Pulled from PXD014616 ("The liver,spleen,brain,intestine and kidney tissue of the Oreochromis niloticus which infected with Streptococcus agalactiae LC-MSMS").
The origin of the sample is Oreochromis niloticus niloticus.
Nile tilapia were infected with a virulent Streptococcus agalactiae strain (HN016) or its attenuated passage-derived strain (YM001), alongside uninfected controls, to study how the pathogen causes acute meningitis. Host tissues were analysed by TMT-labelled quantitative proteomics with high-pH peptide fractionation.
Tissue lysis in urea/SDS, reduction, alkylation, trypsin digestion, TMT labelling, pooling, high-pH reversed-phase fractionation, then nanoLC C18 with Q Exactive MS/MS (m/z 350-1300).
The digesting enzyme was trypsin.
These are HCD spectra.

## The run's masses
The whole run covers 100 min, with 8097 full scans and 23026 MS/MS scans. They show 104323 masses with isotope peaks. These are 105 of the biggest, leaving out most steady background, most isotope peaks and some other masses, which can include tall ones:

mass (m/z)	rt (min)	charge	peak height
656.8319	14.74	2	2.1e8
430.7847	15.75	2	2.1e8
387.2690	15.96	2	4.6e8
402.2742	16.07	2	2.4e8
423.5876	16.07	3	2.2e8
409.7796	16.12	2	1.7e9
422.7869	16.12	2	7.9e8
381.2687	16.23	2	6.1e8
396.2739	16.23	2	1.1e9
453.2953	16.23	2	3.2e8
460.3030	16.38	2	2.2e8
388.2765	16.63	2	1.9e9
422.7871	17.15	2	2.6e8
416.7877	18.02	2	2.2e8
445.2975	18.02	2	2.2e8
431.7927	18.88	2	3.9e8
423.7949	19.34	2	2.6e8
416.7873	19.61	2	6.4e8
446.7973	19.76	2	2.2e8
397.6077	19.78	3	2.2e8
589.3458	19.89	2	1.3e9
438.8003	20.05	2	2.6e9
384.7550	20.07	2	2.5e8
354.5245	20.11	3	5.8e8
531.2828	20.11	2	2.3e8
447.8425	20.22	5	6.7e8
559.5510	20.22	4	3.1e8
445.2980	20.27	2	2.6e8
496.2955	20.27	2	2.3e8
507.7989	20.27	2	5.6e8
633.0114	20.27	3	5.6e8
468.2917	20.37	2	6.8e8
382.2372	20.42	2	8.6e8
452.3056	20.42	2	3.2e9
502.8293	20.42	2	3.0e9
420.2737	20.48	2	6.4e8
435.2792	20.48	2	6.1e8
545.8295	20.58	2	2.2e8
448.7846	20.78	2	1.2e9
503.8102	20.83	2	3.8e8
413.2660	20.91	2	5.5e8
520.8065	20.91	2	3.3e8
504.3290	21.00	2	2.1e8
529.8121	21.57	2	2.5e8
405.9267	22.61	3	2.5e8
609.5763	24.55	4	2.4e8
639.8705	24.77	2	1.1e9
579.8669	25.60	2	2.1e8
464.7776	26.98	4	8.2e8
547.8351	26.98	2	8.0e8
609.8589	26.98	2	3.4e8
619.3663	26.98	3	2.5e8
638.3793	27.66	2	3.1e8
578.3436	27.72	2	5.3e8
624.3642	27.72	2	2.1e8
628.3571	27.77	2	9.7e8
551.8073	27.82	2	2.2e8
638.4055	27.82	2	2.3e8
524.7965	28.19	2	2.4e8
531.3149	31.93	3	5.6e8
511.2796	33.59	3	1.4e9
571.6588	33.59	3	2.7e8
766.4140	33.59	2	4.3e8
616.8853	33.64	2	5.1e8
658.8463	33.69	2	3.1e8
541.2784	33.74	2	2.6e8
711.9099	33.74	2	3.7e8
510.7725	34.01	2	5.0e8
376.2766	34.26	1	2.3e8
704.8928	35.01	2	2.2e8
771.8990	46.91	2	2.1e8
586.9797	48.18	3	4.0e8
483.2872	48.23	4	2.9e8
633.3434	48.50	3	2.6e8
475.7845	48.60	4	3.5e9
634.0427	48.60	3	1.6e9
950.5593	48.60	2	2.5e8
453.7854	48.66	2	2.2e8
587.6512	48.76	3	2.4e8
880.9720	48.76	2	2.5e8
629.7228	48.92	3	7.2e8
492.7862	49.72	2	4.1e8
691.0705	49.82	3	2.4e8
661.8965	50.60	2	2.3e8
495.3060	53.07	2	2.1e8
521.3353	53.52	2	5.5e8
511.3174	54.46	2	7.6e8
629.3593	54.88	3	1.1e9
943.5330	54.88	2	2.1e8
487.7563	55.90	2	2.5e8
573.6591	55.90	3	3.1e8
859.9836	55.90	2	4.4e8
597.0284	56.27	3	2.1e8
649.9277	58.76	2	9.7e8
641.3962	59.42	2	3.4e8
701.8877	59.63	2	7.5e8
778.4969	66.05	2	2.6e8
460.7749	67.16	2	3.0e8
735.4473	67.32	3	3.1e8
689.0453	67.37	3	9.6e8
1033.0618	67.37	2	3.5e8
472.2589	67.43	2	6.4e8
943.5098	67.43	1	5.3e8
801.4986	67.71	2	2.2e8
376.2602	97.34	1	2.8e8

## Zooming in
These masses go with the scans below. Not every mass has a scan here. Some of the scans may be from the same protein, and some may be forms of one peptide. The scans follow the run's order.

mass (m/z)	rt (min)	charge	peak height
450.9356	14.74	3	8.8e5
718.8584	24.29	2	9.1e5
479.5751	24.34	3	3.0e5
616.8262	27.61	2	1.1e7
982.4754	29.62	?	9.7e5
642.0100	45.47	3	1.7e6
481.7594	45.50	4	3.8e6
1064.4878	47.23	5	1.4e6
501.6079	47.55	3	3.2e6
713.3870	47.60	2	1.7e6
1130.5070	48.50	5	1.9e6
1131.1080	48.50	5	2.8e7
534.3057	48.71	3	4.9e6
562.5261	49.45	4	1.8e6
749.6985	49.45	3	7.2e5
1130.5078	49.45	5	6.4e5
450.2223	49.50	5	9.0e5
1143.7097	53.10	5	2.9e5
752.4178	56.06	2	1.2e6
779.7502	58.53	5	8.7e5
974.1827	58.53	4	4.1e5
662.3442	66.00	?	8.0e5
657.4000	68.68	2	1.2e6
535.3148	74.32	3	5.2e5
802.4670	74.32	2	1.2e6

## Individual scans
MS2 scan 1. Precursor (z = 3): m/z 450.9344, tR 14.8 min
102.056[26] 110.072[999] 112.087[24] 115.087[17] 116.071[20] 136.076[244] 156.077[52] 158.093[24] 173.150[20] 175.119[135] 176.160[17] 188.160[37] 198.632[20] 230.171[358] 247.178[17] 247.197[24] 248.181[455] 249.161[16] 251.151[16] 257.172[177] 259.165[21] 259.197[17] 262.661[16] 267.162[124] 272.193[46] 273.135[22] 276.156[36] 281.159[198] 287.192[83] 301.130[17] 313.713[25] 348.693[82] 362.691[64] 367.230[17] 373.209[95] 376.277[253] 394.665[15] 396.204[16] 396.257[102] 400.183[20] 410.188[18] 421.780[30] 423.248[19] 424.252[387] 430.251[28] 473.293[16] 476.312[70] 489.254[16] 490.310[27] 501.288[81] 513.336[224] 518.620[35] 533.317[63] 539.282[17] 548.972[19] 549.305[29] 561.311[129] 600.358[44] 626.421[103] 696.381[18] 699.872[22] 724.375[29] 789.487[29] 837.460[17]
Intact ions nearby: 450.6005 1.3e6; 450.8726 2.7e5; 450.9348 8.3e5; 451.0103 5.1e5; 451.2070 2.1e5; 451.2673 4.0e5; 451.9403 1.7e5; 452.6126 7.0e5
Matched peaks: [(110.072, "immonium H"), (136.076, "immonium Y"), (230.171, "cleaved tag"), (251.151, "int(LH)"), (257.172, "y2^2+"), (259.197, "a1"), (273.135, "int(HY-CO)"), (281.159, "b3^2+"), (287.192, "b1"), (301.130, "int(HY)"), (313.713, "y3^2+"), (362.691, "b4^2+"), (376.277, "y1"), (396.257, "a2"), (424.252, "b2"), (513.336, "y2"), (533.317, "a3"), (561.311, "b3"), (626.421, "y3"), (696.381, "a4"), (724.375, "b4"), (789.487, "y4"), (837.460, "b5")]
Proposed sequence: (tmt)-GHHYLHK(tmt) isolated at M+1
Confidence in the match: high, 98%
Not ruled out: none
From: Hemopexin (hpxa, A0A669C9W7)

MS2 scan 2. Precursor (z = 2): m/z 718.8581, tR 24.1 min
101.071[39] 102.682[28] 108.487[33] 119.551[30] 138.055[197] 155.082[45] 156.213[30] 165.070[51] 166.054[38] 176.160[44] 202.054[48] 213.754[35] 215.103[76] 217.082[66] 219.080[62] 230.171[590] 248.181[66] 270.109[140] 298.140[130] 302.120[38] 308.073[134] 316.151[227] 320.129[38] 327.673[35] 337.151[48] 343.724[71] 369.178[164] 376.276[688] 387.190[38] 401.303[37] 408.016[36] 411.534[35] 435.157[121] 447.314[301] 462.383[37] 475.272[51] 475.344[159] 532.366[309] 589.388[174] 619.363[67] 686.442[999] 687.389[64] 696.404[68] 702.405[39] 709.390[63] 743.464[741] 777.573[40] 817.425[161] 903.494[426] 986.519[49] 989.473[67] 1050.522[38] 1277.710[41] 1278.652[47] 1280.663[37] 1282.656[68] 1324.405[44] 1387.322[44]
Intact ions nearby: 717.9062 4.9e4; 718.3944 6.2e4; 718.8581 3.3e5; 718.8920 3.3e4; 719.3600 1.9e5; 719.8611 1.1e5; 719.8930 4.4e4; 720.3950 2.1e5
Matched peaks: [(155.082, "int(GP)"), (215.103, "b2"), (217.082, "int(DT)"), (219.080, "int(AM(ox))"), (230.171, "cleaved tag"), (298.140, "b3-H2O"), (302.120, "int(TAM(ox)-H2O)"), (308.073, "int(M(ox)C(cam))"), (316.151, "b3"), (320.129, "int(TAM(ox))"), (369.178, "b4-H2O"), (376.276, "y1"), (387.190, "b4"), (435.157, "int(DTAM(ox))"), (475.344, "y2"), (532.366, "y3"), (589.388, "y4"), (686.442, "y5"), (743.464, "y6"), (903.494, "y7"), (1050.522, "y8")]
Proposed sequence: VDTAM(ox)C(cam)GPGGVK(tmt)
Confidence in the match: high, 99%
Not ruled out: none
From: Hemopexin (hpxa, A0A669C9W7)

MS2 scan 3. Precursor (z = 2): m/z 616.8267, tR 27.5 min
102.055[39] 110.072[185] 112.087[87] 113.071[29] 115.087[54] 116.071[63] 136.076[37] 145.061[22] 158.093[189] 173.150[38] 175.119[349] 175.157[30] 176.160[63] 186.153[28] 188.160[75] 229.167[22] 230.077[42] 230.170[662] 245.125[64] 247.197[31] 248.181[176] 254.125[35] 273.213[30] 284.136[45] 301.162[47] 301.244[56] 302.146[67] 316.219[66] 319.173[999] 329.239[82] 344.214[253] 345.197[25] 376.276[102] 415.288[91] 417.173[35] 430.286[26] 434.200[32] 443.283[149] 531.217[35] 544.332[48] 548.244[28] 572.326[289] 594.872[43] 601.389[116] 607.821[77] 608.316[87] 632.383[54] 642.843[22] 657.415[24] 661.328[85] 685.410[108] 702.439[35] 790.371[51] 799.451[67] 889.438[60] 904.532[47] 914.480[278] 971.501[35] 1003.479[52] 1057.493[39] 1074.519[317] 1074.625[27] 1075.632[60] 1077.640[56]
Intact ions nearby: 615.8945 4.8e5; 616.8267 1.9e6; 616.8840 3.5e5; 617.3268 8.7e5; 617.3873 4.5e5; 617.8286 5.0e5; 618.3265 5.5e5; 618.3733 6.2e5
Matched peaks: [(102.055, "immonium E"), (112.087, "immonium R-NH3"), (145.061, "int(GS)"), (158.093, "y1-NH3"), (175.119, "y1"), (230.077, "int(ND)"), (230.170, "cleaved tag"), (245.125, "y2-NH3"), (301.162, "y3-H2O"), (302.146, "y3-NH3"), (316.219, "a1"), (319.173, "y3"), (344.214, "b1"), (415.288, "a2"), (417.173, "y4-NH3"), (434.200, "y4"), (443.283, "b2"), (531.217, "y5-NH3"), (544.332, "a3"), (548.244, "y5"), (572.326, "b3"), (607.821, "parent-H2O^2+"), (608.316, "parent-NH3^2+"), (657.415, "a4"), (661.328, "y6"), (685.410, "b4"), (790.371, "y7"), (799.451, "b5"), (889.438, "y8"), (914.480, "b6"), (971.501, "b7")]
Proposed sequence: (tmt)-NVELNDGSR
Confidence in the match: high, 99%
Not ruled out: none
From: alcohol dehydrogenase (NADP(+)) (zgc:56622, A0A669F4P0)

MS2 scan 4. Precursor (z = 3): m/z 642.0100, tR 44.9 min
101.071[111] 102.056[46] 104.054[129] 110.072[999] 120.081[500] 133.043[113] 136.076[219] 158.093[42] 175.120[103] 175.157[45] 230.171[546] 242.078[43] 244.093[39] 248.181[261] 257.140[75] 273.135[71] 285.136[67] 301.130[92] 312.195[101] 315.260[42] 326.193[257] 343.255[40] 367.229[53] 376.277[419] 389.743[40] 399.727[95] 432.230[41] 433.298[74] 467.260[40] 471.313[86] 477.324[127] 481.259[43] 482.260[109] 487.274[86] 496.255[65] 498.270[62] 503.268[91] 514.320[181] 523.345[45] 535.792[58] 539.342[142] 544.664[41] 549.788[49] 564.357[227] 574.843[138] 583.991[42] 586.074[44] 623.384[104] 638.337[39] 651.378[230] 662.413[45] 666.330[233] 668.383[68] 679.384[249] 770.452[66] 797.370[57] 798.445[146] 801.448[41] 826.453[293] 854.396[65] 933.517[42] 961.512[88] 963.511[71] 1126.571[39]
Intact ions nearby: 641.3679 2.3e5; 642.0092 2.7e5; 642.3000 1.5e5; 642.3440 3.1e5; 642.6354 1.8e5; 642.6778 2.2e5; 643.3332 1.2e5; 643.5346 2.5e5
Matched peaks: [(110.072, "immonium H"), (120.081, "immonium F"), (136.076, "immonium Y"), (230.171, "cleaved tag"), (257.140, "int(HF-CO)"), (273.135, "int(YH-CO)"), (285.136, "int(HF)"), (301.130, "int(YH)"), (315.260, "a1"), (326.193, "b4^2+"), (343.255, "b1"), (376.277, "y1"), (399.727, "b5^2+"), (477.324, "y2"), (481.259, "b6^2+"), (482.260, "y6^2+"), (514.320, "b3"), (549.788, "b7^2+"), (564.357, "y3"), (623.384, "a4"), (651.378, "b4"), (679.384, "y4"), (770.452, "a5"), (798.445, "b5"), (826.453, "y5"), (933.517, "a6"), (961.512, "b6"), (963.511, "y6"), (1126.571, "y7")]
Proposed sequence: (tmt)-IGNHFYHFDSTK(tmt)
Confidence in the match: high, 99%
Not ruled out: none
From: Hemopexin (hpxa, A0A669C9W7)

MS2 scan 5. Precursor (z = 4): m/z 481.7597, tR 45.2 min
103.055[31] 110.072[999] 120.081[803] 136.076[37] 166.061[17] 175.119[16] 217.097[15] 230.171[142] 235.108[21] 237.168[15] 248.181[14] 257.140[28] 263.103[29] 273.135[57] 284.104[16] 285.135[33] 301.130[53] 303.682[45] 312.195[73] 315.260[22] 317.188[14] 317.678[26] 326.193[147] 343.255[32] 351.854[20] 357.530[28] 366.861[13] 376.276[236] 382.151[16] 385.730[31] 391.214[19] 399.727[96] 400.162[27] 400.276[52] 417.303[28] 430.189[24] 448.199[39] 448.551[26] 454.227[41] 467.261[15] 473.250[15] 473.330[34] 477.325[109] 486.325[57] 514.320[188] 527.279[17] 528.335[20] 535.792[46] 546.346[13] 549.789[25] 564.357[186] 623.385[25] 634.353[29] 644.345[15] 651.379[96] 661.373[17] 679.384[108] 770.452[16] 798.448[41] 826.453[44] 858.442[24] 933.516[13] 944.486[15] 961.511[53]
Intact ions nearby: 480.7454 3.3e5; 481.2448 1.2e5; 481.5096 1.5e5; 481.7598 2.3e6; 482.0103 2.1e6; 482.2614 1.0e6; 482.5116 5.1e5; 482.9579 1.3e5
The same neutral mass as scan 4, at another charge and at about the same time. Recurring here: scan 4's b5^2+, b6, b7^2+, y1, y2, y3, y4 and y5.
Matched peaks: [(110.072, "immonium H"), (120.081, "immonium F"), (136.076, "immonium Y"), (230.171, "cleaved tag"), (235.108, "int(FD-CO)"), (257.140, "int(HF-CO)"), (263.103, "int(FD)"), (273.135, "int(YH-CO)"), (285.135, "int(HF)"), (301.130, "int(YH)"), (315.260, "a1"), (317.188, "b4-H2O^2+"), (317.678, "b4-NH3^2+"), (326.193, "b4^2+"), (343.255, "b1"), (366.861, "b7^3+"), (376.276, "y1"), (391.214, "b5-NH3^2+"), (399.727, "b5^2+"), (400.162, "int(HFD)"), (400.276, "b2"), (448.199, "int(HFY)"), (454.227, "b9^3+"), (473.250, "y6-H2O^2+"), (477.325, "y2"), (486.325, "a3"), (514.320, "b3"), (546.346, "y3-H2O"), (549.789, "b7^2+"), (564.357, "y3"), (623.385, "a4"), (634.353, "b4-NH3"), (651.379, "b4"), (661.373, "y4-H2O"), (679.384, "y4"), (770.452, "a5"), (798.448, "b5"), (826.453, "y5"), (933.516, "a6"), (944.486, "b6-NH3"), (961.511, "b6")]
Proposed sequence: (tmt)-IGNHFYHFDSTK(tmt)
Confidence in the match: high, 99%
Not ruled out: none
From: Hemopexin (hpxa, A0A669C9W7)

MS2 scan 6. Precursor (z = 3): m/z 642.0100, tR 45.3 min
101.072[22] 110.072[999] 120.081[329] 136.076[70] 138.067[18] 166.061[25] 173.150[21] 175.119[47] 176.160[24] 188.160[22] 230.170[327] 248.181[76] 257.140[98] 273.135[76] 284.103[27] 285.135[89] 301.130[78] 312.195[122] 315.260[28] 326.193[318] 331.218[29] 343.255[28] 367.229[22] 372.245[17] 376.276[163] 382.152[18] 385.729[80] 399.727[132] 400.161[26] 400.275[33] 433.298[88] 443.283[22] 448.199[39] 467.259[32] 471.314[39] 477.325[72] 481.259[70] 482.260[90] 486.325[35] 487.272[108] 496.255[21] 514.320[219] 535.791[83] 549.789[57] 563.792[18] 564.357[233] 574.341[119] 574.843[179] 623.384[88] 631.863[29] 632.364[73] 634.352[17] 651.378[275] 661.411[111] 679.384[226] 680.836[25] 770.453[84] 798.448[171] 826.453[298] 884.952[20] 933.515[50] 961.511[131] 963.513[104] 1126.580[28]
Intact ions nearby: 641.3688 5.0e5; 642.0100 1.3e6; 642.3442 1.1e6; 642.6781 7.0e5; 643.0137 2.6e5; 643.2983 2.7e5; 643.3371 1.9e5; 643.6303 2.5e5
The same precursor as scan 4 and at about the same time. Recurring here: that scan's y1, y2, y3, y4, y5, y6, y6^2+ and y7.
Matched peaks: [(110.072, "immonium H"), (120.081, "immonium F"), (136.076, "immonium Y"), (230.170, "cleaved tag"), (257.140, "int(HF-CO)"), (273.135, "int(YH-CO)"), (285.135, "int(HF)"), (301.130, "int(YH)"), (315.260, "a1"), (326.193, "b4^2+"), (343.255, "b1"), (376.276, "y1"), (399.727, "b5^2+"), (400.161, "int(HFD)"), (400.275, "b2"), (448.199, "int(HFY)"), (477.325, "y2"), (481.259, "b6^2+"), (482.260, "y6^2+"), (486.325, "a3"), (514.320, "b3"), (549.789, "b7^2+"), (563.792, "y7^2+"), (564.357, "y3"), (623.384, "a4"), (634.352, "b4-NH3"), (651.378, "b4"), (679.384, "y4"), (680.836, "b9^2+"), (770.453, "a5"), (798.448, "b5"), (826.453, "y5"), (933.515, "a6"), (961.511, "b6"), (963.513, "y6"), (1126.580, "y7")]
Proposed sequence: (tmt)-IGNHFYHFDSTK(tmt)
Confidence in the match: high, 99%
Not ruled out: none
From: Hemopexin (hpxa, A0A669C9W7)

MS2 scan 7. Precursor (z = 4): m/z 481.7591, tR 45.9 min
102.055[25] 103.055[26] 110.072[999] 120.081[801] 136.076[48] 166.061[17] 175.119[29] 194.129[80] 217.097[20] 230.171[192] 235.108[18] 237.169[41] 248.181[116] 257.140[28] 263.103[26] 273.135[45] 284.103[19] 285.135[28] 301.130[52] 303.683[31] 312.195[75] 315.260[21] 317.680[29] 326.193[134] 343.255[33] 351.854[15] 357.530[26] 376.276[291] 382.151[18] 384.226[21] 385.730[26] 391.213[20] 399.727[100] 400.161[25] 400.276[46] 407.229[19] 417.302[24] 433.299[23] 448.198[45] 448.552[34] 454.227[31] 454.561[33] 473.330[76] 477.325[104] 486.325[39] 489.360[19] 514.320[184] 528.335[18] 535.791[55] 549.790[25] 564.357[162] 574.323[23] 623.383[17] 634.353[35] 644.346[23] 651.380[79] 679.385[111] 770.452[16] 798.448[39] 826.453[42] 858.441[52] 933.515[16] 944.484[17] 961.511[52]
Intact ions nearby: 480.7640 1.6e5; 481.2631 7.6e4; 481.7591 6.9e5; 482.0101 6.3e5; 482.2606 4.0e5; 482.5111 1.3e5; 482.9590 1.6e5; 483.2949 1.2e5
The same neutral mass as scan 4, at another charge. Recurring here: scan 4's b5^2+, b6, b7^2+, y1, y2, y3, y4 and y5.
Matched peaks: [(110.072, "immonium H"), (120.081, "immonium F"), (136.076, "immonium Y"), (230.171, "cleaved tag"), (235.108, "int(FD-CO)"), (257.140, "int(HF-CO)"), (263.103, "int(FD)"), (273.135, "int(YH-CO)"), (285.135, "int(HF)"), (301.130, "int(YH)"), (315.260, "a1"), (317.680, "b4-NH3^2+"), (326.193, "b4^2+"), (343.255, "b1"), (376.276, "y1"), (391.213, "b5-NH3^2+"), (399.727, "b5^2+"), (400.161, "int(HFD)"), (400.276, "b2"), (448.198, "int(HFY)"), (454.227, "b9^3+"), (454.561, "b9^3+ 13C"), (477.325, "y2"), (486.325, "a3"), (514.320, "b3"), (549.790, "b7^2+"), (564.357, "y3"), (623.383, "a4"), (634.353, "b4-NH3"), (651.380, "b4"), (679.385, "y4"), (770.452, "a5"), (798.448, "b5"), (826.453, "y5"), (933.515, "a6"), (944.484, "b6-NH3"), (961.511, "b6")]
Proposed sequence: (tmt)-IGNHFYHFDSTK(tmt)
Confidence in the match: high, 99%
Not ruled out: none
From: Hemopexin (hpxa, A0A669C9W7)

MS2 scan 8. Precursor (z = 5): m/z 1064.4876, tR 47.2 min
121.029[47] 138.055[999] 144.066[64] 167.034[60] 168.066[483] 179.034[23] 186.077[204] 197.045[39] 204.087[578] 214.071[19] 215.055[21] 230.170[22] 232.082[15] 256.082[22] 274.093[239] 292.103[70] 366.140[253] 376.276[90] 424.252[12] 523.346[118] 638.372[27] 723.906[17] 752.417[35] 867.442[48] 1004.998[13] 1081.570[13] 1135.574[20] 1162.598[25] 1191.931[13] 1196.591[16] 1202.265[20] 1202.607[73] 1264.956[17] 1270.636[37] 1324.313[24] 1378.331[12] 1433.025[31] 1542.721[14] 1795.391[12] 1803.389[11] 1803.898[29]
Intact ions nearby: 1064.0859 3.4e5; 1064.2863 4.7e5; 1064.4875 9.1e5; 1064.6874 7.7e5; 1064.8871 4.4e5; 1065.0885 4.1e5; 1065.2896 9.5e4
Matched peaks: [(138.055, "ox HexNAc fragment"), (144.066, "ox HexNAc fragment"), (168.066, "ox HexNAc-2H2O"), (186.077, "ox HexNAc-H2O"), (204.087, "ox HexNAc"), (230.170, "cleaved tag"), (274.093, "ox NeuAc-H2O"), (292.103, "ox NeuAc"), (366.140, "ox HexHexNAc"), (376.276, "y1"), (424.252, "b2"), (523.346, "y2"), (638.372, "y3"), (723.906, "b8^2+"), (752.417, "y4"), (867.442, "y5"), (1081.570, "y7"), (1202.607, "Y1^3+"), (1324.313, "Y3^3+"), (1378.331, "Y4^3+")]
Proposed sequence: (tmt)-GHHYLHK(tmt)DEN(HexNAc4Hex5NeuAc1)DTLTSDTIDNDFK(tmt) isolated at M+2
Confidence in the match: fairly high, 90%
Not ruled out: none
From: Hemopexin (hpxa, A0A669C9W7)

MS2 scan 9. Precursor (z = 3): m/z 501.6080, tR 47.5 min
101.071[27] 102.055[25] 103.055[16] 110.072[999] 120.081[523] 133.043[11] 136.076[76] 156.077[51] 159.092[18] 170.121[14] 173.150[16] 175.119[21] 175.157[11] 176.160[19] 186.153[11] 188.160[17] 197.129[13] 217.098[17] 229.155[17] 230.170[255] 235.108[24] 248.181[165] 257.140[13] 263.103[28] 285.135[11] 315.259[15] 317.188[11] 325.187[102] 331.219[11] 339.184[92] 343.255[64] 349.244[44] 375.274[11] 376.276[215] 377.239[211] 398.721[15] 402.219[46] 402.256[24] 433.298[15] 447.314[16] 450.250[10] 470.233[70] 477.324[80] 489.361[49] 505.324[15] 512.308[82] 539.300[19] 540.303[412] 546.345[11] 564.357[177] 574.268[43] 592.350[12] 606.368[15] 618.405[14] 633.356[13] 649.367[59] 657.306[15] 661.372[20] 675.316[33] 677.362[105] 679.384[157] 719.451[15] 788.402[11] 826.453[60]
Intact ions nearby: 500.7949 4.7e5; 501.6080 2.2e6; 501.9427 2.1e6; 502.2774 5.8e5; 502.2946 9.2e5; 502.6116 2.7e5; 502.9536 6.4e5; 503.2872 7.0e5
Relative to scan 7, this peptide measures about 421.21 Da lighter. Recurring here: that scan's y1, y2, y3, y4 and y5. Moved by the same mass, divided by the ion's charge: that scan's b5 to 377.239 (b1 here), b6 to 540.303 (b2 here), b7^2+ to 339.184 (b3^2+ here).
Matched peaks: [(110.072, "immonium H"), (120.081, "immonium F"), (136.076, "immonium Y"), (230.170, "cleaved tag"), (235.108, "int(FD-CO)"), (257.140, "int(HF-CO)"), (263.103, "int(FD)"), (285.135, "int(HF)"), (339.184, "b3^2+"), (349.244, "a1"), (376.276, "y1"), (377.239, "b1"), (470.233, "b5^2+"), (477.324, "y2"), (512.308, "a2"), (540.303, "b2"), (546.345, "y3-H2O"), (564.357, "y3"), (649.367, "a3"), (661.372, "y4-H2O"), (677.362, "b3"), (679.384, "y4"), (826.453, "y5")]
Proposed sequence: (tmt)-FYHFDSTK(tmt)
Confidence in the match: high, 99%
Not ruled out: none
From: Hemopexin (hpxa, A0A669C9W7)

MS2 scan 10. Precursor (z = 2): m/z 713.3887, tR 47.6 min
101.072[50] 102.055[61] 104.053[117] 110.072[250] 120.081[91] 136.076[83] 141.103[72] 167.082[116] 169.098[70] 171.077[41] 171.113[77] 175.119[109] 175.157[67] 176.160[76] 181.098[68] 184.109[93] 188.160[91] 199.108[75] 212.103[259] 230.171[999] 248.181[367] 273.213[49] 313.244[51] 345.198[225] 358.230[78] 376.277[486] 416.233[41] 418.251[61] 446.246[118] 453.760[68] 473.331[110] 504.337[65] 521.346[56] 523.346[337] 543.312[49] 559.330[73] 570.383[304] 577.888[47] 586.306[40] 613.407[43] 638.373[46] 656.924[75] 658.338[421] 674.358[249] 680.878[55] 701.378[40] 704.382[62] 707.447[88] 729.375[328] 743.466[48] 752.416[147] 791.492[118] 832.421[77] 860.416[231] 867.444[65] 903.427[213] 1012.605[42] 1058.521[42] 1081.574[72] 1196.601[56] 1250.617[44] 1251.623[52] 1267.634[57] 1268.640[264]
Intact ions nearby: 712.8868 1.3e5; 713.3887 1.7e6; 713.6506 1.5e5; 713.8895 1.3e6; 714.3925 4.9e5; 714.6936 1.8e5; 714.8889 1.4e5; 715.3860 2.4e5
Matched peaks: [(120.081, "immonium F"), (230.171, "cleaved tag"), (345.198, "b1"), (376.277, "y1"), (418.251, "a2"), (446.246, "b2"), (523.346, "y2"), (559.330, "b3"), (638.373, "y3"), (674.358, "b4"), (704.382, "parent-H2O^2+"), (752.416, "y4"), (867.444, "y5"), (903.427, "b6"), (1081.574, "y7")]
Proposed sequence: (tmt)-DTIDNDFK(tmt)
Confidence in the match: high, 99%
Not ruled out: none
From: Hemopexin (hpxa, A0A669C9W7)

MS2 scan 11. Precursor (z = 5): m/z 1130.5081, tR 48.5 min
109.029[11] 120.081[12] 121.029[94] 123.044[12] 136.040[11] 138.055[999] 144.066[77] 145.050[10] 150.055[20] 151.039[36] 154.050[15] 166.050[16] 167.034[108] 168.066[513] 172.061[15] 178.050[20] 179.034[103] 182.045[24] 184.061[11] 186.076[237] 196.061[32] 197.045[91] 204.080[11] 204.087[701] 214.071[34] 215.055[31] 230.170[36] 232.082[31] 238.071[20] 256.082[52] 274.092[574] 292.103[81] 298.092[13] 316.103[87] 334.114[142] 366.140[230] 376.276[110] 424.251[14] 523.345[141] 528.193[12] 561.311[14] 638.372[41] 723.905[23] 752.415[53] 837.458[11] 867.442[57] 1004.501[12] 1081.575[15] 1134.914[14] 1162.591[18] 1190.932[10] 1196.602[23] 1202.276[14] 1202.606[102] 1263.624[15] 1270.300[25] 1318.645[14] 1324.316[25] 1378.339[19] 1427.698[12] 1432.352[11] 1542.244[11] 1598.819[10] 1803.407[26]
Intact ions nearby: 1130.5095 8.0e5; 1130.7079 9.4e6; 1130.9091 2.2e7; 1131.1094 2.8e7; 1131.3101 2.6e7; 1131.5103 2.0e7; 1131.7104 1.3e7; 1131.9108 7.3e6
Matched peaks: [(120.081, "immonium F"), (138.055, "ox HexNAc fragment"), (144.066, "ox HexNAc fragment"), (168.066, "ox HexNAc-2H2O"), (186.076, "ox HexNAc-H2O"), (204.087, "ox HexNAc"), (230.170, "cleaved tag"), (274.092, "ox NeuAc-H2O"), (292.103, "ox NeuAc"), (366.140, "ox HexHexNAc"), (376.276, "y1"), (424.251, "b2"), (523.345, "y2"), (528.193, "ox Hex2HexNAc"), (561.311, "b3"), (638.372, "y3"), (723.905, "b8^2+"), (752.415, "y4"), (837.458, "b5"), (867.442, "y5"), (1081.575, "y7"), (1134.914, "Y0^3+"), (1196.602, "y8"), (1202.606, "Y1^3+"), (1270.300, "Y2^3+"), (1324.316, "Y3^3+"), (1378.339, "Y4^3+"), (1432.352, "Y5^3+"), (1598.819, "y12"), (1803.407, "Y1^2+")]
Proposed sequence: (tmt)-GHHYLHK(tmt)DEN(HexNAc5Hex4NeuAc2)DTLTSDTIDNDFK(tmt)
Confidence in the match: fairly high, 90%
Not ruled out: none
From: Hemopexin (hpxa, A0A669C9W7)

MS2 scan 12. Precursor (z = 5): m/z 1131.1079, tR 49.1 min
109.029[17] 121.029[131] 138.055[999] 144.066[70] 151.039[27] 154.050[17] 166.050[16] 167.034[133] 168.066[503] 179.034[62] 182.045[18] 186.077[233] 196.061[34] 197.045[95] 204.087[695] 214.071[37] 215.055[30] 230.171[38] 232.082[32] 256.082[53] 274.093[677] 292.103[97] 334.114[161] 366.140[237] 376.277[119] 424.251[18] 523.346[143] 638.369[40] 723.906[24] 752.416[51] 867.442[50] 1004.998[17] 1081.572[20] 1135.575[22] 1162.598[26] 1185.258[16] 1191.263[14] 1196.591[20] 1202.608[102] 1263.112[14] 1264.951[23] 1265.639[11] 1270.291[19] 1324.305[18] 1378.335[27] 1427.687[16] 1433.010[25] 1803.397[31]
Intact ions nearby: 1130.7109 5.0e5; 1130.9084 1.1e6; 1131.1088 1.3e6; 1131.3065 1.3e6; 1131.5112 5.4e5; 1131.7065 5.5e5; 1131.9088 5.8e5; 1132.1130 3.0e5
Matched peaks: [(138.055, "ox HexNAc fragment"), (144.066, "ox HexNAc fragment"), (168.066, "ox HexNAc-2H2O"), (186.077, "ox HexNAc-H2O"), (204.087, "ox HexNAc"), (230.171, "cleaved tag"), (274.093, "ox NeuAc-H2O"), (292.103, "ox NeuAc"), (366.140, "ox HexHexNAc"), (376.277, "y1"), (424.251, "b2"), (523.346, "y2"), (638.369, "y3"), (723.906, "b8^2+"), (752.416, "y4"), (867.442, "y5"), (1081.572, "y7"), (1202.608, "Y1^3+"), (1270.291, "Y2^3+"), (1324.305, "Y3^3+"), (1378.335, "Y4^3+"), (1803.397, "Y1^2+")]
Proposed sequence: (tmt)-GHHYLHK(tmt)DENDTLTSDTIDNDFK(tmt) carrying about 2247 Da of N-glycan of unsettled composition, taking the precursor as the M+2 isotope peak
Confidence in the match: fairly high, 90%
Not ruled out: none
From: Hemopexin (hpxa, A0A669C9W7)

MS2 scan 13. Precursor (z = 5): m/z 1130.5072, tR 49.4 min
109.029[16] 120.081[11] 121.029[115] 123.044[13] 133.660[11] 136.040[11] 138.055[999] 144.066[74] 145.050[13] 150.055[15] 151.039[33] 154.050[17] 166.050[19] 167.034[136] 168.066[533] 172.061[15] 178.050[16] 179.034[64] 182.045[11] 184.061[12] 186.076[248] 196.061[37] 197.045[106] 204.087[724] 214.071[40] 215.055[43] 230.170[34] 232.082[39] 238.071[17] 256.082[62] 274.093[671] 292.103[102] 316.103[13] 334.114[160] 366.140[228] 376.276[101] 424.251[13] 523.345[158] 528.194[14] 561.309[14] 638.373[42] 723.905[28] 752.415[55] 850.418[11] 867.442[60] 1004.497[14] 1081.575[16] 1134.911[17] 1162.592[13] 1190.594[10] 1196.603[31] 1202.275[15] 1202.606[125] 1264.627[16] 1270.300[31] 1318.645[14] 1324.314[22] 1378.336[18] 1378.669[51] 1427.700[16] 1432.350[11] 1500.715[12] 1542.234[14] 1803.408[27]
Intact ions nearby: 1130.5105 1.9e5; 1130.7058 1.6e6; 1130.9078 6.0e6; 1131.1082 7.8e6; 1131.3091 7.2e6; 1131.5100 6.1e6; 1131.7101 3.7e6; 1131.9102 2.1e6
Matched peaks: [(120.081, "immonium F"), (138.055, "ox HexNAc fragment"), (144.066, "ox HexNAc fragment"), (168.066, "ox HexNAc-2H2O"), (186.076, "ox HexNAc-H2O"), (204.087, "ox HexNAc"), (230.170, "cleaved tag"), (274.093, "ox NeuAc-H2O"), (292.103, "ox NeuAc"), (366.140, "ox HexHexNAc"), (376.276, "y1"), (424.251, "b2"), (523.345, "y2"), (528.194, "ox Hex2HexNAc"), (561.309, "b3"), (638.373, "y3"), (723.905, "b8^2+"), (752.415, "y4"), (850.418, "y5-NH3"), (867.442, "y5"), (1081.575, "y7"), (1134.911, "Y0^3+"), (1196.603, "y8"), (1202.606, "Y1^3+"), (1270.300, "Y2^3+"), (1324.314, "Y3^3+"), (1378.336, "Y4^3+"), (1378.669, "Y4^3+ 13C"), (1432.350, "Y5^3+"), (1803.408, "Y1^2+")]
Proposed sequence: (tmt)-GHHYLHK(tmt)DEN(HexNAc5Hex4NeuAc2)DTLTSDTIDNDFK(tmt)
Confidence in the match: fairly high, 90%
Not ruled out: none
From: Hemopexin (hpxa, A0A669C9W7)

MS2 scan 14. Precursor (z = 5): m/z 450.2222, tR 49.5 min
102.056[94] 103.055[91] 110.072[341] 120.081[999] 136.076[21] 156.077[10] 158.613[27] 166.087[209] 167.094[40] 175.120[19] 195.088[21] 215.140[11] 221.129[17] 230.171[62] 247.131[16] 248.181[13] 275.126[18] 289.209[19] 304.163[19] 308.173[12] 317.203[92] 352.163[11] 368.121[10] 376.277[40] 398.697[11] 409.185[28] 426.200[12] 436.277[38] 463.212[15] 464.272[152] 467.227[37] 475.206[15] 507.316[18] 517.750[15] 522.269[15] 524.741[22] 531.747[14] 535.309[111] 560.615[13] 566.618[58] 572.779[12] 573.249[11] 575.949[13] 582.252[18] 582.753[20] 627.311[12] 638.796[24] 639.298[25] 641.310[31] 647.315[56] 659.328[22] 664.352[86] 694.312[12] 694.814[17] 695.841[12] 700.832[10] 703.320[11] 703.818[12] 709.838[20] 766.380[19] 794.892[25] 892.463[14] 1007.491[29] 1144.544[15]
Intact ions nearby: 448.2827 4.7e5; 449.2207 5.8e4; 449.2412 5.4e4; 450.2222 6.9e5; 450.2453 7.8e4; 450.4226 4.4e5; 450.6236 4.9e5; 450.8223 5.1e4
Matched peaks: [(102.056, "immonium E"), (110.072, "immonium H"), (120.081, "immonium F"), (166.087, "y1"), (167.094, "int(GH-CO)"), (195.088, "int(GH)"), (230.171, "cleaved tag"), (247.131, "int(HH-CO)"), (275.126, "int(HH)"), (289.209, "a1"), (308.173, "int(HLG)"), (317.203, "b1"), (352.163, "int(HVD)"), (368.121, "int(DDH)"), (409.185, "int(GHVD)"), (436.277, "a2"), (464.272, "b2"), (507.316, "a3"), (535.309, "b3"), (572.779, "b8^2+"), (575.949, "b13^3+"), (641.310, "b9^2+"), (647.315, "b15^3+"), (664.352, "b4"), (700.832, "b10-H2O^2+"), (709.838, "b10^2+"), (766.380, "b11^2+"), (794.892, "b12^2+"), (892.463, "b6"), (1007.491, "b7"), (1144.544, "b8")]
Proposed sequence: (tmt)-SFAELDDHHHLGHVDAAF
Confidence in the match: high, 99%
Not ruled out: none
From: Hemopexin (hpxa, A0A669C9W7)

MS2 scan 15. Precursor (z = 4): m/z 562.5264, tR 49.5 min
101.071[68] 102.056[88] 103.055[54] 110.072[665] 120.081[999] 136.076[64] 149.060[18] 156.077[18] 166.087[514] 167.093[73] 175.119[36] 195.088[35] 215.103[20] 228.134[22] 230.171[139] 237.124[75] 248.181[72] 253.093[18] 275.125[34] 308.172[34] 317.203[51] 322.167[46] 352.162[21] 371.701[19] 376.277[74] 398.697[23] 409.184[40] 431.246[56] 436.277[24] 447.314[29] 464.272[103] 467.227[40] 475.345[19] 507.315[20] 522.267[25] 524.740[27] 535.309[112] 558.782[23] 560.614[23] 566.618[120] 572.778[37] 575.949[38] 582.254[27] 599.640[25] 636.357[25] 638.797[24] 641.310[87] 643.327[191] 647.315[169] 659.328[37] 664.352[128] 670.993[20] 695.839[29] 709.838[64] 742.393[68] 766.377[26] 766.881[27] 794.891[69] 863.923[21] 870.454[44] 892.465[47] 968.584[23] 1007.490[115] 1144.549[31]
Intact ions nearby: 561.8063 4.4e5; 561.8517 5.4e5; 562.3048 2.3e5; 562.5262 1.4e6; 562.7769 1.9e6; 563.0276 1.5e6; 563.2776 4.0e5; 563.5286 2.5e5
The same neutral mass as scan 14, in a different charge state and at about the same time. Recurring here: scan 14's b8^2+, b9^2+, b10^2+, b11^2+, b12^2+, b13^3+, b15^3+ and y1.
Matched peaks: [(102.056, "immonium E"), (110.072, "immonium H"), (120.081, "immonium F"), (166.087, "y1"), (167.093, "int(GH-CO)"), (195.088, "int(GH)"), (215.103, "int(VD)"), (230.171, "cleaved tag"), (237.124, "y2"), (253.093, "int(DH)"), (275.125, "int(HH)"), (308.172, "int(HLG)"), (317.203, "b1"), (352.162, "int(HVD)"), (409.184, "int(GHVD)"), (436.277, "a2"), (464.272, "b2"), (507.315, "a3"), (535.309, "b3"), (572.778, "b8^2+"), (575.949, "b13^3+"), (636.357, "a4"), (641.310, "b9^2+"), (647.315, "b15^3+"), (664.352, "b4"), (670.993, "b16^3+"), (709.838, "b10^2+"), (766.377, "b11^2+"), (766.881, "b11^2+ 13C"), (794.891, "b12^2+"), (892.465, "b6"), (1007.490, "b7"), (1144.549, "b8")]
Proposed sequence: (tmt)-SFAELDDHHHLGHVDAAF
Confidence in the match: high, 99%
Not ruled out: none
From: Hemopexin (hpxa, A0A669C9W7)

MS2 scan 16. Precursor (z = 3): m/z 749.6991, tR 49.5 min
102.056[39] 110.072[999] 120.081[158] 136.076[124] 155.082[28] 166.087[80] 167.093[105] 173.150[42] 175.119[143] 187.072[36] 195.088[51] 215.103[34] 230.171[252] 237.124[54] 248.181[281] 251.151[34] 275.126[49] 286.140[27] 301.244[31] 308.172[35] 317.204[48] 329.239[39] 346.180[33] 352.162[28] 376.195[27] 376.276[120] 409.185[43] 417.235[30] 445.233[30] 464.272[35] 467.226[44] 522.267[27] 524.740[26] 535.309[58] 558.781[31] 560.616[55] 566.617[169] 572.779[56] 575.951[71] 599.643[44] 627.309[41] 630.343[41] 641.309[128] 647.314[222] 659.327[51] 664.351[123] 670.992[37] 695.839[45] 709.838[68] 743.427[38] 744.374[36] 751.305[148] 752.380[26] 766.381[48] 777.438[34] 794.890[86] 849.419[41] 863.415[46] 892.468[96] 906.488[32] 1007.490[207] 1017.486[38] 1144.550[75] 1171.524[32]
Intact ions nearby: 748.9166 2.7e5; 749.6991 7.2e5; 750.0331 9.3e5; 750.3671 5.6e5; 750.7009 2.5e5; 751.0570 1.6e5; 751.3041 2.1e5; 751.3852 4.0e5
The same neutral mass as scan 14, at another charge and at about the same time. The peaks in common include scan 14's b7, b8, b8^2+, b9^2+, b10^2+, b11^2+, b12^2+ and y1.
Matched peaks: [(102.056, "immonium E"), (110.072, "immonium H"), (120.081, "immonium F"), (166.087, "y1"), (167.093, "int(GH-CO)"), (187.072, "int(DA)"), (195.088, "int(GH)"), (215.103, "int(VD)"), (230.171, "cleaved tag"), (237.124, "y2"), (251.151, "int(HL)"), (275.126, "int(HH)"), (286.140, "int(VDA)"), (308.172, "int(HLG)"), (317.204, "b1"), (352.162, "int(HVD)"), (409.185, "int(GHVD)"), (445.233, "int(HHLG)"), (464.272, "b2"), (535.309, "b3"), (572.779, "b8^2+"), (641.309, "b9^2+"), (664.351, "b4"), (709.838, "b10^2+"), (766.381, "b11^2+"), (777.438, "b5"), (794.890, "b12^2+"), (863.415, "b13^2+"), (892.468, "b6"), (1007.490, "b7"), (1144.550, "b8")]
Proposed sequence: (tmt)-SFAELDDHHHLGHVDAAF
Confidence in the match: high, 99%
Not ruled out: none
From: Hemopexin (hpxa, A0A669C9W7)

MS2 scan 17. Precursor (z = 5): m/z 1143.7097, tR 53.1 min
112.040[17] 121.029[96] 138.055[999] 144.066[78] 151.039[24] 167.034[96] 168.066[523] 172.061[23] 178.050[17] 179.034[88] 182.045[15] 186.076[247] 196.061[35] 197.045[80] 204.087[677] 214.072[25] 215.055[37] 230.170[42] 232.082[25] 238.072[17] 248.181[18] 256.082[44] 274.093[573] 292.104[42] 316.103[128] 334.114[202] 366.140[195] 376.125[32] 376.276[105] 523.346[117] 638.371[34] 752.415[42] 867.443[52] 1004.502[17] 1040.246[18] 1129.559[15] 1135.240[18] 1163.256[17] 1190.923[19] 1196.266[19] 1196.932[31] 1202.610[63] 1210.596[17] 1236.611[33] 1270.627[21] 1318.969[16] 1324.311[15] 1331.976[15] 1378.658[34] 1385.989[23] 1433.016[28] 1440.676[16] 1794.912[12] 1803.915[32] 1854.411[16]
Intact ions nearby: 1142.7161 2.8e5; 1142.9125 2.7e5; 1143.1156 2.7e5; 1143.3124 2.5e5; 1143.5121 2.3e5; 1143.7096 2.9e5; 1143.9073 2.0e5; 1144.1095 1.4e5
Matched peaks: [(138.055, "ox HexNAc fragment"), (144.066, "ox HexNAc fragment"), (168.066, "ox HexNAc-2H2O"), (186.076, "ox HexNAc-H2O"), (204.087, "ox HexNAc"), (230.170, "cleaved tag"), (366.140, "ox HexHexNAc"), (376.276, "y1"), (523.346, "y2"), (638.371, "y3"), (752.415, "y4"), (867.443, "y5"), (1202.610, "Y1^3+"), (1324.311, "Y3^3+")]
Proposed sequence: (tmt)-GHHYLHK(tmt)DENDTLTSDTIDNDFK(tmt) with an N-glycan of about 2312 Da, composition not settled
Confidence in the match: fairly high, 90%
Not ruled out: none
From: Hemopexin (hpxa, A0A669C9W7)

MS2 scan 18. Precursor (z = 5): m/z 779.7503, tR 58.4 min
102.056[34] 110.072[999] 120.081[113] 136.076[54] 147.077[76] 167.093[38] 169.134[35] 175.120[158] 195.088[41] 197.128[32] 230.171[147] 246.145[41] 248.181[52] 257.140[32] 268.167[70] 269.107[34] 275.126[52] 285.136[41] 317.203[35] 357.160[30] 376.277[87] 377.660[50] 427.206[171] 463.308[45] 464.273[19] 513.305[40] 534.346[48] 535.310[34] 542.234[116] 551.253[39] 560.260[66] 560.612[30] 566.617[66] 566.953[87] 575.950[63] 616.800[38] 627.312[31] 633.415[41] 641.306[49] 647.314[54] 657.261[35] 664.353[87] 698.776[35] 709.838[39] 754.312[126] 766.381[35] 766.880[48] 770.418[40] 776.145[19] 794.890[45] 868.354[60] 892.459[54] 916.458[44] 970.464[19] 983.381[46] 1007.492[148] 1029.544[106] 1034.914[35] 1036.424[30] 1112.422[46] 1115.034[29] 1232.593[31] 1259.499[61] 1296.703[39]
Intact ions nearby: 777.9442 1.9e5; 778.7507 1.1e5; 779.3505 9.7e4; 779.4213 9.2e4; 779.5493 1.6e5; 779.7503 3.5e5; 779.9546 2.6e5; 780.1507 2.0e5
Matched peaks: [(102.056, "immonium E"), (110.072, "immonium H"), (120.081, "immonium F"), (167.093, "int(GH-CO)"), (175.120, "y1"), (195.088, "int(GH)"), (230.171, "cleaved tag"), (257.140, "int(FH-CO)"), (269.107, "int(HM)"), (275.126, "int(HH)"), (285.136, "int(FH)"), (317.203, "b1"), (377.660, "y6^2+"), (427.206, "y3"), (464.273, "b2"), (535.310, "b3"), (542.234, "y4"), (575.950, "b13^3+"), (641.306, "b9^2+"), (647.314, "b15^3+"), (657.261, "y5"), (664.353, "b4"), (698.776, "y11^2+"), (709.838, "b10^2+"), (754.312, "y6"), (766.381, "b11^2+"), (766.880, "b11^2+ 13C"), (794.890, "b12^2+"), (868.354, "y7"), (892.459, "b6"), (970.464, "b15^2+"), (983.381, "y8"), (1007.492, "b7"), (1034.914, "y17^2+"), (1112.422, "y9"), (1115.034, "b18^2+"), (1259.499, "y10")]
Proposed sequence: (tmt)-SFAELDDHHHLGHVDAAFHMHFEDNPDDHDR isolated at M+2
Confidence in the match: high, 99%
Not ruled out: none
From: Hemopexin (hpxa, A0A669C9W7)

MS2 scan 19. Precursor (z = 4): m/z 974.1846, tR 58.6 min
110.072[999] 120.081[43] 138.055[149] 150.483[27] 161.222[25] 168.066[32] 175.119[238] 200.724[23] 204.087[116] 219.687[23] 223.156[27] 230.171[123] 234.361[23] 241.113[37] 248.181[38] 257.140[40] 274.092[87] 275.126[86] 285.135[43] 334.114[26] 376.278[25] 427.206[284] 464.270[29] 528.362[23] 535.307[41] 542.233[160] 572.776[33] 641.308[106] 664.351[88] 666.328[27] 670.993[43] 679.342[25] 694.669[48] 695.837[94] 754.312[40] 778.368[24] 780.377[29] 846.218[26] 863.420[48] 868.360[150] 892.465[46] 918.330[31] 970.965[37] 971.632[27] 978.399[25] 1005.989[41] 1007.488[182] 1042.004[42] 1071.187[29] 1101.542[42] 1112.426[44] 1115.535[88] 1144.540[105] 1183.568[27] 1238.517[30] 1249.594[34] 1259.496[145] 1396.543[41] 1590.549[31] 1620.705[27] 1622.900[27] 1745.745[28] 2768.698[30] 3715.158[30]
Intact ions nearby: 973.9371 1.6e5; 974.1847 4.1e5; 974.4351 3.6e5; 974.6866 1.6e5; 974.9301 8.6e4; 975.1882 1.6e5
Matched peaks: [(110.072, "immonium H"), (120.081, "immonium F"), (175.119, "y1"), (230.171, "cleaved tag"), (257.140, "int(FH-CO)"), (275.126, "int(HH)"), (285.135, "int(FH)"), (427.206, "y3"), (464.270, "b2"), (535.307, "b3"), (542.233, "y4"), (572.776, "b8^2+"), (641.308, "b9^2+"), (664.351, "b4"), (670.993, "b16^3+"), (694.669, "b17^3+"), (754.312, "y6"), (863.420, "b13^2+"), (868.360, "y7"), (892.465, "b6"), (1005.989, "b16^2+"), (1007.488, "b7"), (1112.426, "y9"), (1144.540, "b8"), (1183.568, "b19^2+"), (1259.496, "y10"), (1396.543, "y11")]
Proposed sequence: (tmt)-SFAELDDHHHLGHVDAAFHMHFEDNPDDHDR isolated at M+1
Confidence in the match: high, 99%
Not ruled out: none
From: Hemopexin (hpxa, A0A669C9W7)

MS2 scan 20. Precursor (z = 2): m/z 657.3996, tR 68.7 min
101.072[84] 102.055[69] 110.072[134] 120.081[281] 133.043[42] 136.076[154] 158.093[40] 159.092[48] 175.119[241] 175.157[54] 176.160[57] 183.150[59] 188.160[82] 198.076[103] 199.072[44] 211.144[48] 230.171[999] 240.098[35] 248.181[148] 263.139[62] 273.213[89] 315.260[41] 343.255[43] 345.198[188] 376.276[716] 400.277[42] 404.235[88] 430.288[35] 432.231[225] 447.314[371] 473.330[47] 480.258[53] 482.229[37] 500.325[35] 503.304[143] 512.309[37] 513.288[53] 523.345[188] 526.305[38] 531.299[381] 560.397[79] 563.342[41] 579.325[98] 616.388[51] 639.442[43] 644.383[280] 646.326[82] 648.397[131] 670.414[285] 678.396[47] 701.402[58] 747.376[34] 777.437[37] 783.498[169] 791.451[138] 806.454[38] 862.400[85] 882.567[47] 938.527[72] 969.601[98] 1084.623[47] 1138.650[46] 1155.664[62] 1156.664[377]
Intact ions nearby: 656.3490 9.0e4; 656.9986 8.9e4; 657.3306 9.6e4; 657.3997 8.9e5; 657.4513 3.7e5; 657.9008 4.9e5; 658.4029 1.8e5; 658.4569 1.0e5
Matched peaks: [(120.081, "immonium F"), (230.171, "cleaved tag"), (345.198, "b1"), (376.276, "y1"), (404.235, "a2"), (432.231, "b2"), (503.304, "a3"), (513.288, "b3-H2O"), (523.345, "y2"), (531.299, "b3"), (616.388, "a4"), (644.383, "b4"), (648.397, "parent-H2O^2+"), (670.414, "y3"), (783.498, "y4"), (791.451, "b5"), (882.567, "y5"), (938.527, "b6"), (969.601, "y6")]
Proposed sequence: (tmt)-DSVIFFK(tmt)
Confidence in the match: medium, 70%
Not ruled out: (tmt)-DSVLFFK(tmt) (very low, 25%)
These differ only by I and L, which have the same mass.
From: Hemopexin (hpxa, A0A669C9W7)

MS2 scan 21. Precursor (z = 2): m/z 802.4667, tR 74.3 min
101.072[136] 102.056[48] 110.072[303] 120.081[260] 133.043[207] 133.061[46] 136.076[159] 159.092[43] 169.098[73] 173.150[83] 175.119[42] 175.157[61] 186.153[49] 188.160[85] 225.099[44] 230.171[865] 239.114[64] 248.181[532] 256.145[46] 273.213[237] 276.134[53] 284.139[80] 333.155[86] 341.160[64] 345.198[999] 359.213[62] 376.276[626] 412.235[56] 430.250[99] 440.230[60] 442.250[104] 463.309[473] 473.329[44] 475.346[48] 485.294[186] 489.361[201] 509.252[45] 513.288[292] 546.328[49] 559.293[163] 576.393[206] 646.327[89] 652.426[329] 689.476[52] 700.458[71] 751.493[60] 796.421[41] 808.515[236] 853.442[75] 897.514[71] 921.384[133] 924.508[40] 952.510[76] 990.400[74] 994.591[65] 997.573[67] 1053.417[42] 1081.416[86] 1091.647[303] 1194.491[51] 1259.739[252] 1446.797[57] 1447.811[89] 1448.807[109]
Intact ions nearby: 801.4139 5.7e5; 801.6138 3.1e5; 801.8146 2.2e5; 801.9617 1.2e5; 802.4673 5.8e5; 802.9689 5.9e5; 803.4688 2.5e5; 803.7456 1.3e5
Matched peaks: [(136.076, "immonium Y"), (159.092, "immonium W"), (169.098, "int(PA)"), (230.171, "cleaved tag"), (256.145, "int(PW-CO)"), (284.139, "int(PW)"), (341.160, "int(PWG)"), (345.198, "b1"), (376.276, "y1"), (440.230, "int(PWGV)"), (442.250, "b2"), (485.294, "a3"), (489.361, "y2"), (509.252, "int(PAPWG)"), (513.288, "b3"), (546.328, "y7^2+"), (652.426, "y3"), (751.493, "y4"), (796.421, "b5"), (808.515, "y5"), (853.442, "b6"), (952.510, "b7"), (994.591, "y6"), (1091.647, "y7"), (1259.739, "y9")]
Proposed sequence: (tmt)-DPAPWGVYLK(tmt)
Confidence in the match: high, 99%
Not ruled out: none
From: Ig-like domain-containing protein (A0A669B392)

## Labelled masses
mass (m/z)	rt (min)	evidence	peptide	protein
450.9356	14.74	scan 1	(tmt)-GHHYLHK(tmt) isolated at M+1	hpxa
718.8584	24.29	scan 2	VDTAM(ox)C(cam)GPGGVK(tmt)	hpxa
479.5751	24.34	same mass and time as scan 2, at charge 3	VDTAM(ox)C(cam)GPGGVK(tmt)	hpxa
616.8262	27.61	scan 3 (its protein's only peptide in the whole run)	(tmt)-NVELNDGSR	alcohol dehydrogenase (NADP(+)) (A0A669F4P0) (rests on one peptide)
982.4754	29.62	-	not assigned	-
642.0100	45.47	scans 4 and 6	(tmt)-IGNHFYHFDSTK(tmt)	hpxa
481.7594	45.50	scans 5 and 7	(tmt)-IGNHFYHFDSTK(tmt)	hpxa
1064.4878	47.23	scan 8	(tmt)-GHHYLHK(tmt)DEN(HexNAc4Hex5NeuAc1)DTLTSDTIDNDFK(tmt) isolated at M+2	hpxa
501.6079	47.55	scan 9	(tmt)-FYHFDSTK(tmt)	hpxa
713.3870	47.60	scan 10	(tmt)-DTIDNDFK(tmt)	hpxa
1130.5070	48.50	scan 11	(tmt)-GHHYLHK(tmt)DEN(HexNAc5Hex4NeuAc2)DTLTSDTIDNDFK(tmt)	hpxa
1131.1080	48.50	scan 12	(tmt)-GHHYLHK(tmt)DENDTLTSDTIDNDFK(tmt) carrying about 2247 Da of N-glycan of unsettled composition, taking the precursor as the M+2 isotope peak	hpxa
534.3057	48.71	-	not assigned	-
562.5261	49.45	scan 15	(tmt)-SFAELDDHHHLGHVDAAF	hpxa
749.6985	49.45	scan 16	(tmt)-SFAELDDHHHLGHVDAAF	hpxa
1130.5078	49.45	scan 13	(tmt)-GHHYLHK(tmt)DEN(HexNAc5Hex4NeuAc2)DTLTSDTIDNDFK(tmt)	hpxa
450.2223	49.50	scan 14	(tmt)-SFAELDDHHHLGHVDAAF	hpxa
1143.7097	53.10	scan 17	(tmt)-GHHYLHK(tmt)DENDTLTSDTIDNDFK(tmt) with an N-glycan of about 2312 Da, composition not settled	hpxa
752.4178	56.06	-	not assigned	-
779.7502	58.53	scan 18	(tmt)-SFAELDDHHHLGHVDAAFHMHFEDNPDDHDR isolated at M+2	hpxa
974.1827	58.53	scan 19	(tmt)-SFAELDDHHHLGHVDAAFHMHFEDNPDDHDR isolated at M+1	hpxa
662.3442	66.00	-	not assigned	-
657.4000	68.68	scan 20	(tmt)-DSVIFFK(tmt) (I or L uncertain)	hpxa
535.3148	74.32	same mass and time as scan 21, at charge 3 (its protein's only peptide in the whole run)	(tmt)-DPAPWGVYLK(tmt)	Ig-like domain-containing protein (A0A669B392) (rests on one peptide)
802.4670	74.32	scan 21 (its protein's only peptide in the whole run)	(tmt)-DPAPWGVYLK(tmt)	Ig-like domain-containing protein (A0A669B392) (rests on one peptide)

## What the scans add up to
- Scans 1, 2, 4, 5, 6, 7, 8, 9, 10, 11, 12, 13, 14, 15, 16, 17, 18, 19 and 20: 9 peptides of Hemopexin (hpxa, A0A669C9W7). These scans cover residues 192-222, 272-278, 382-404, 501-512 and 515-526 of its 549 residues.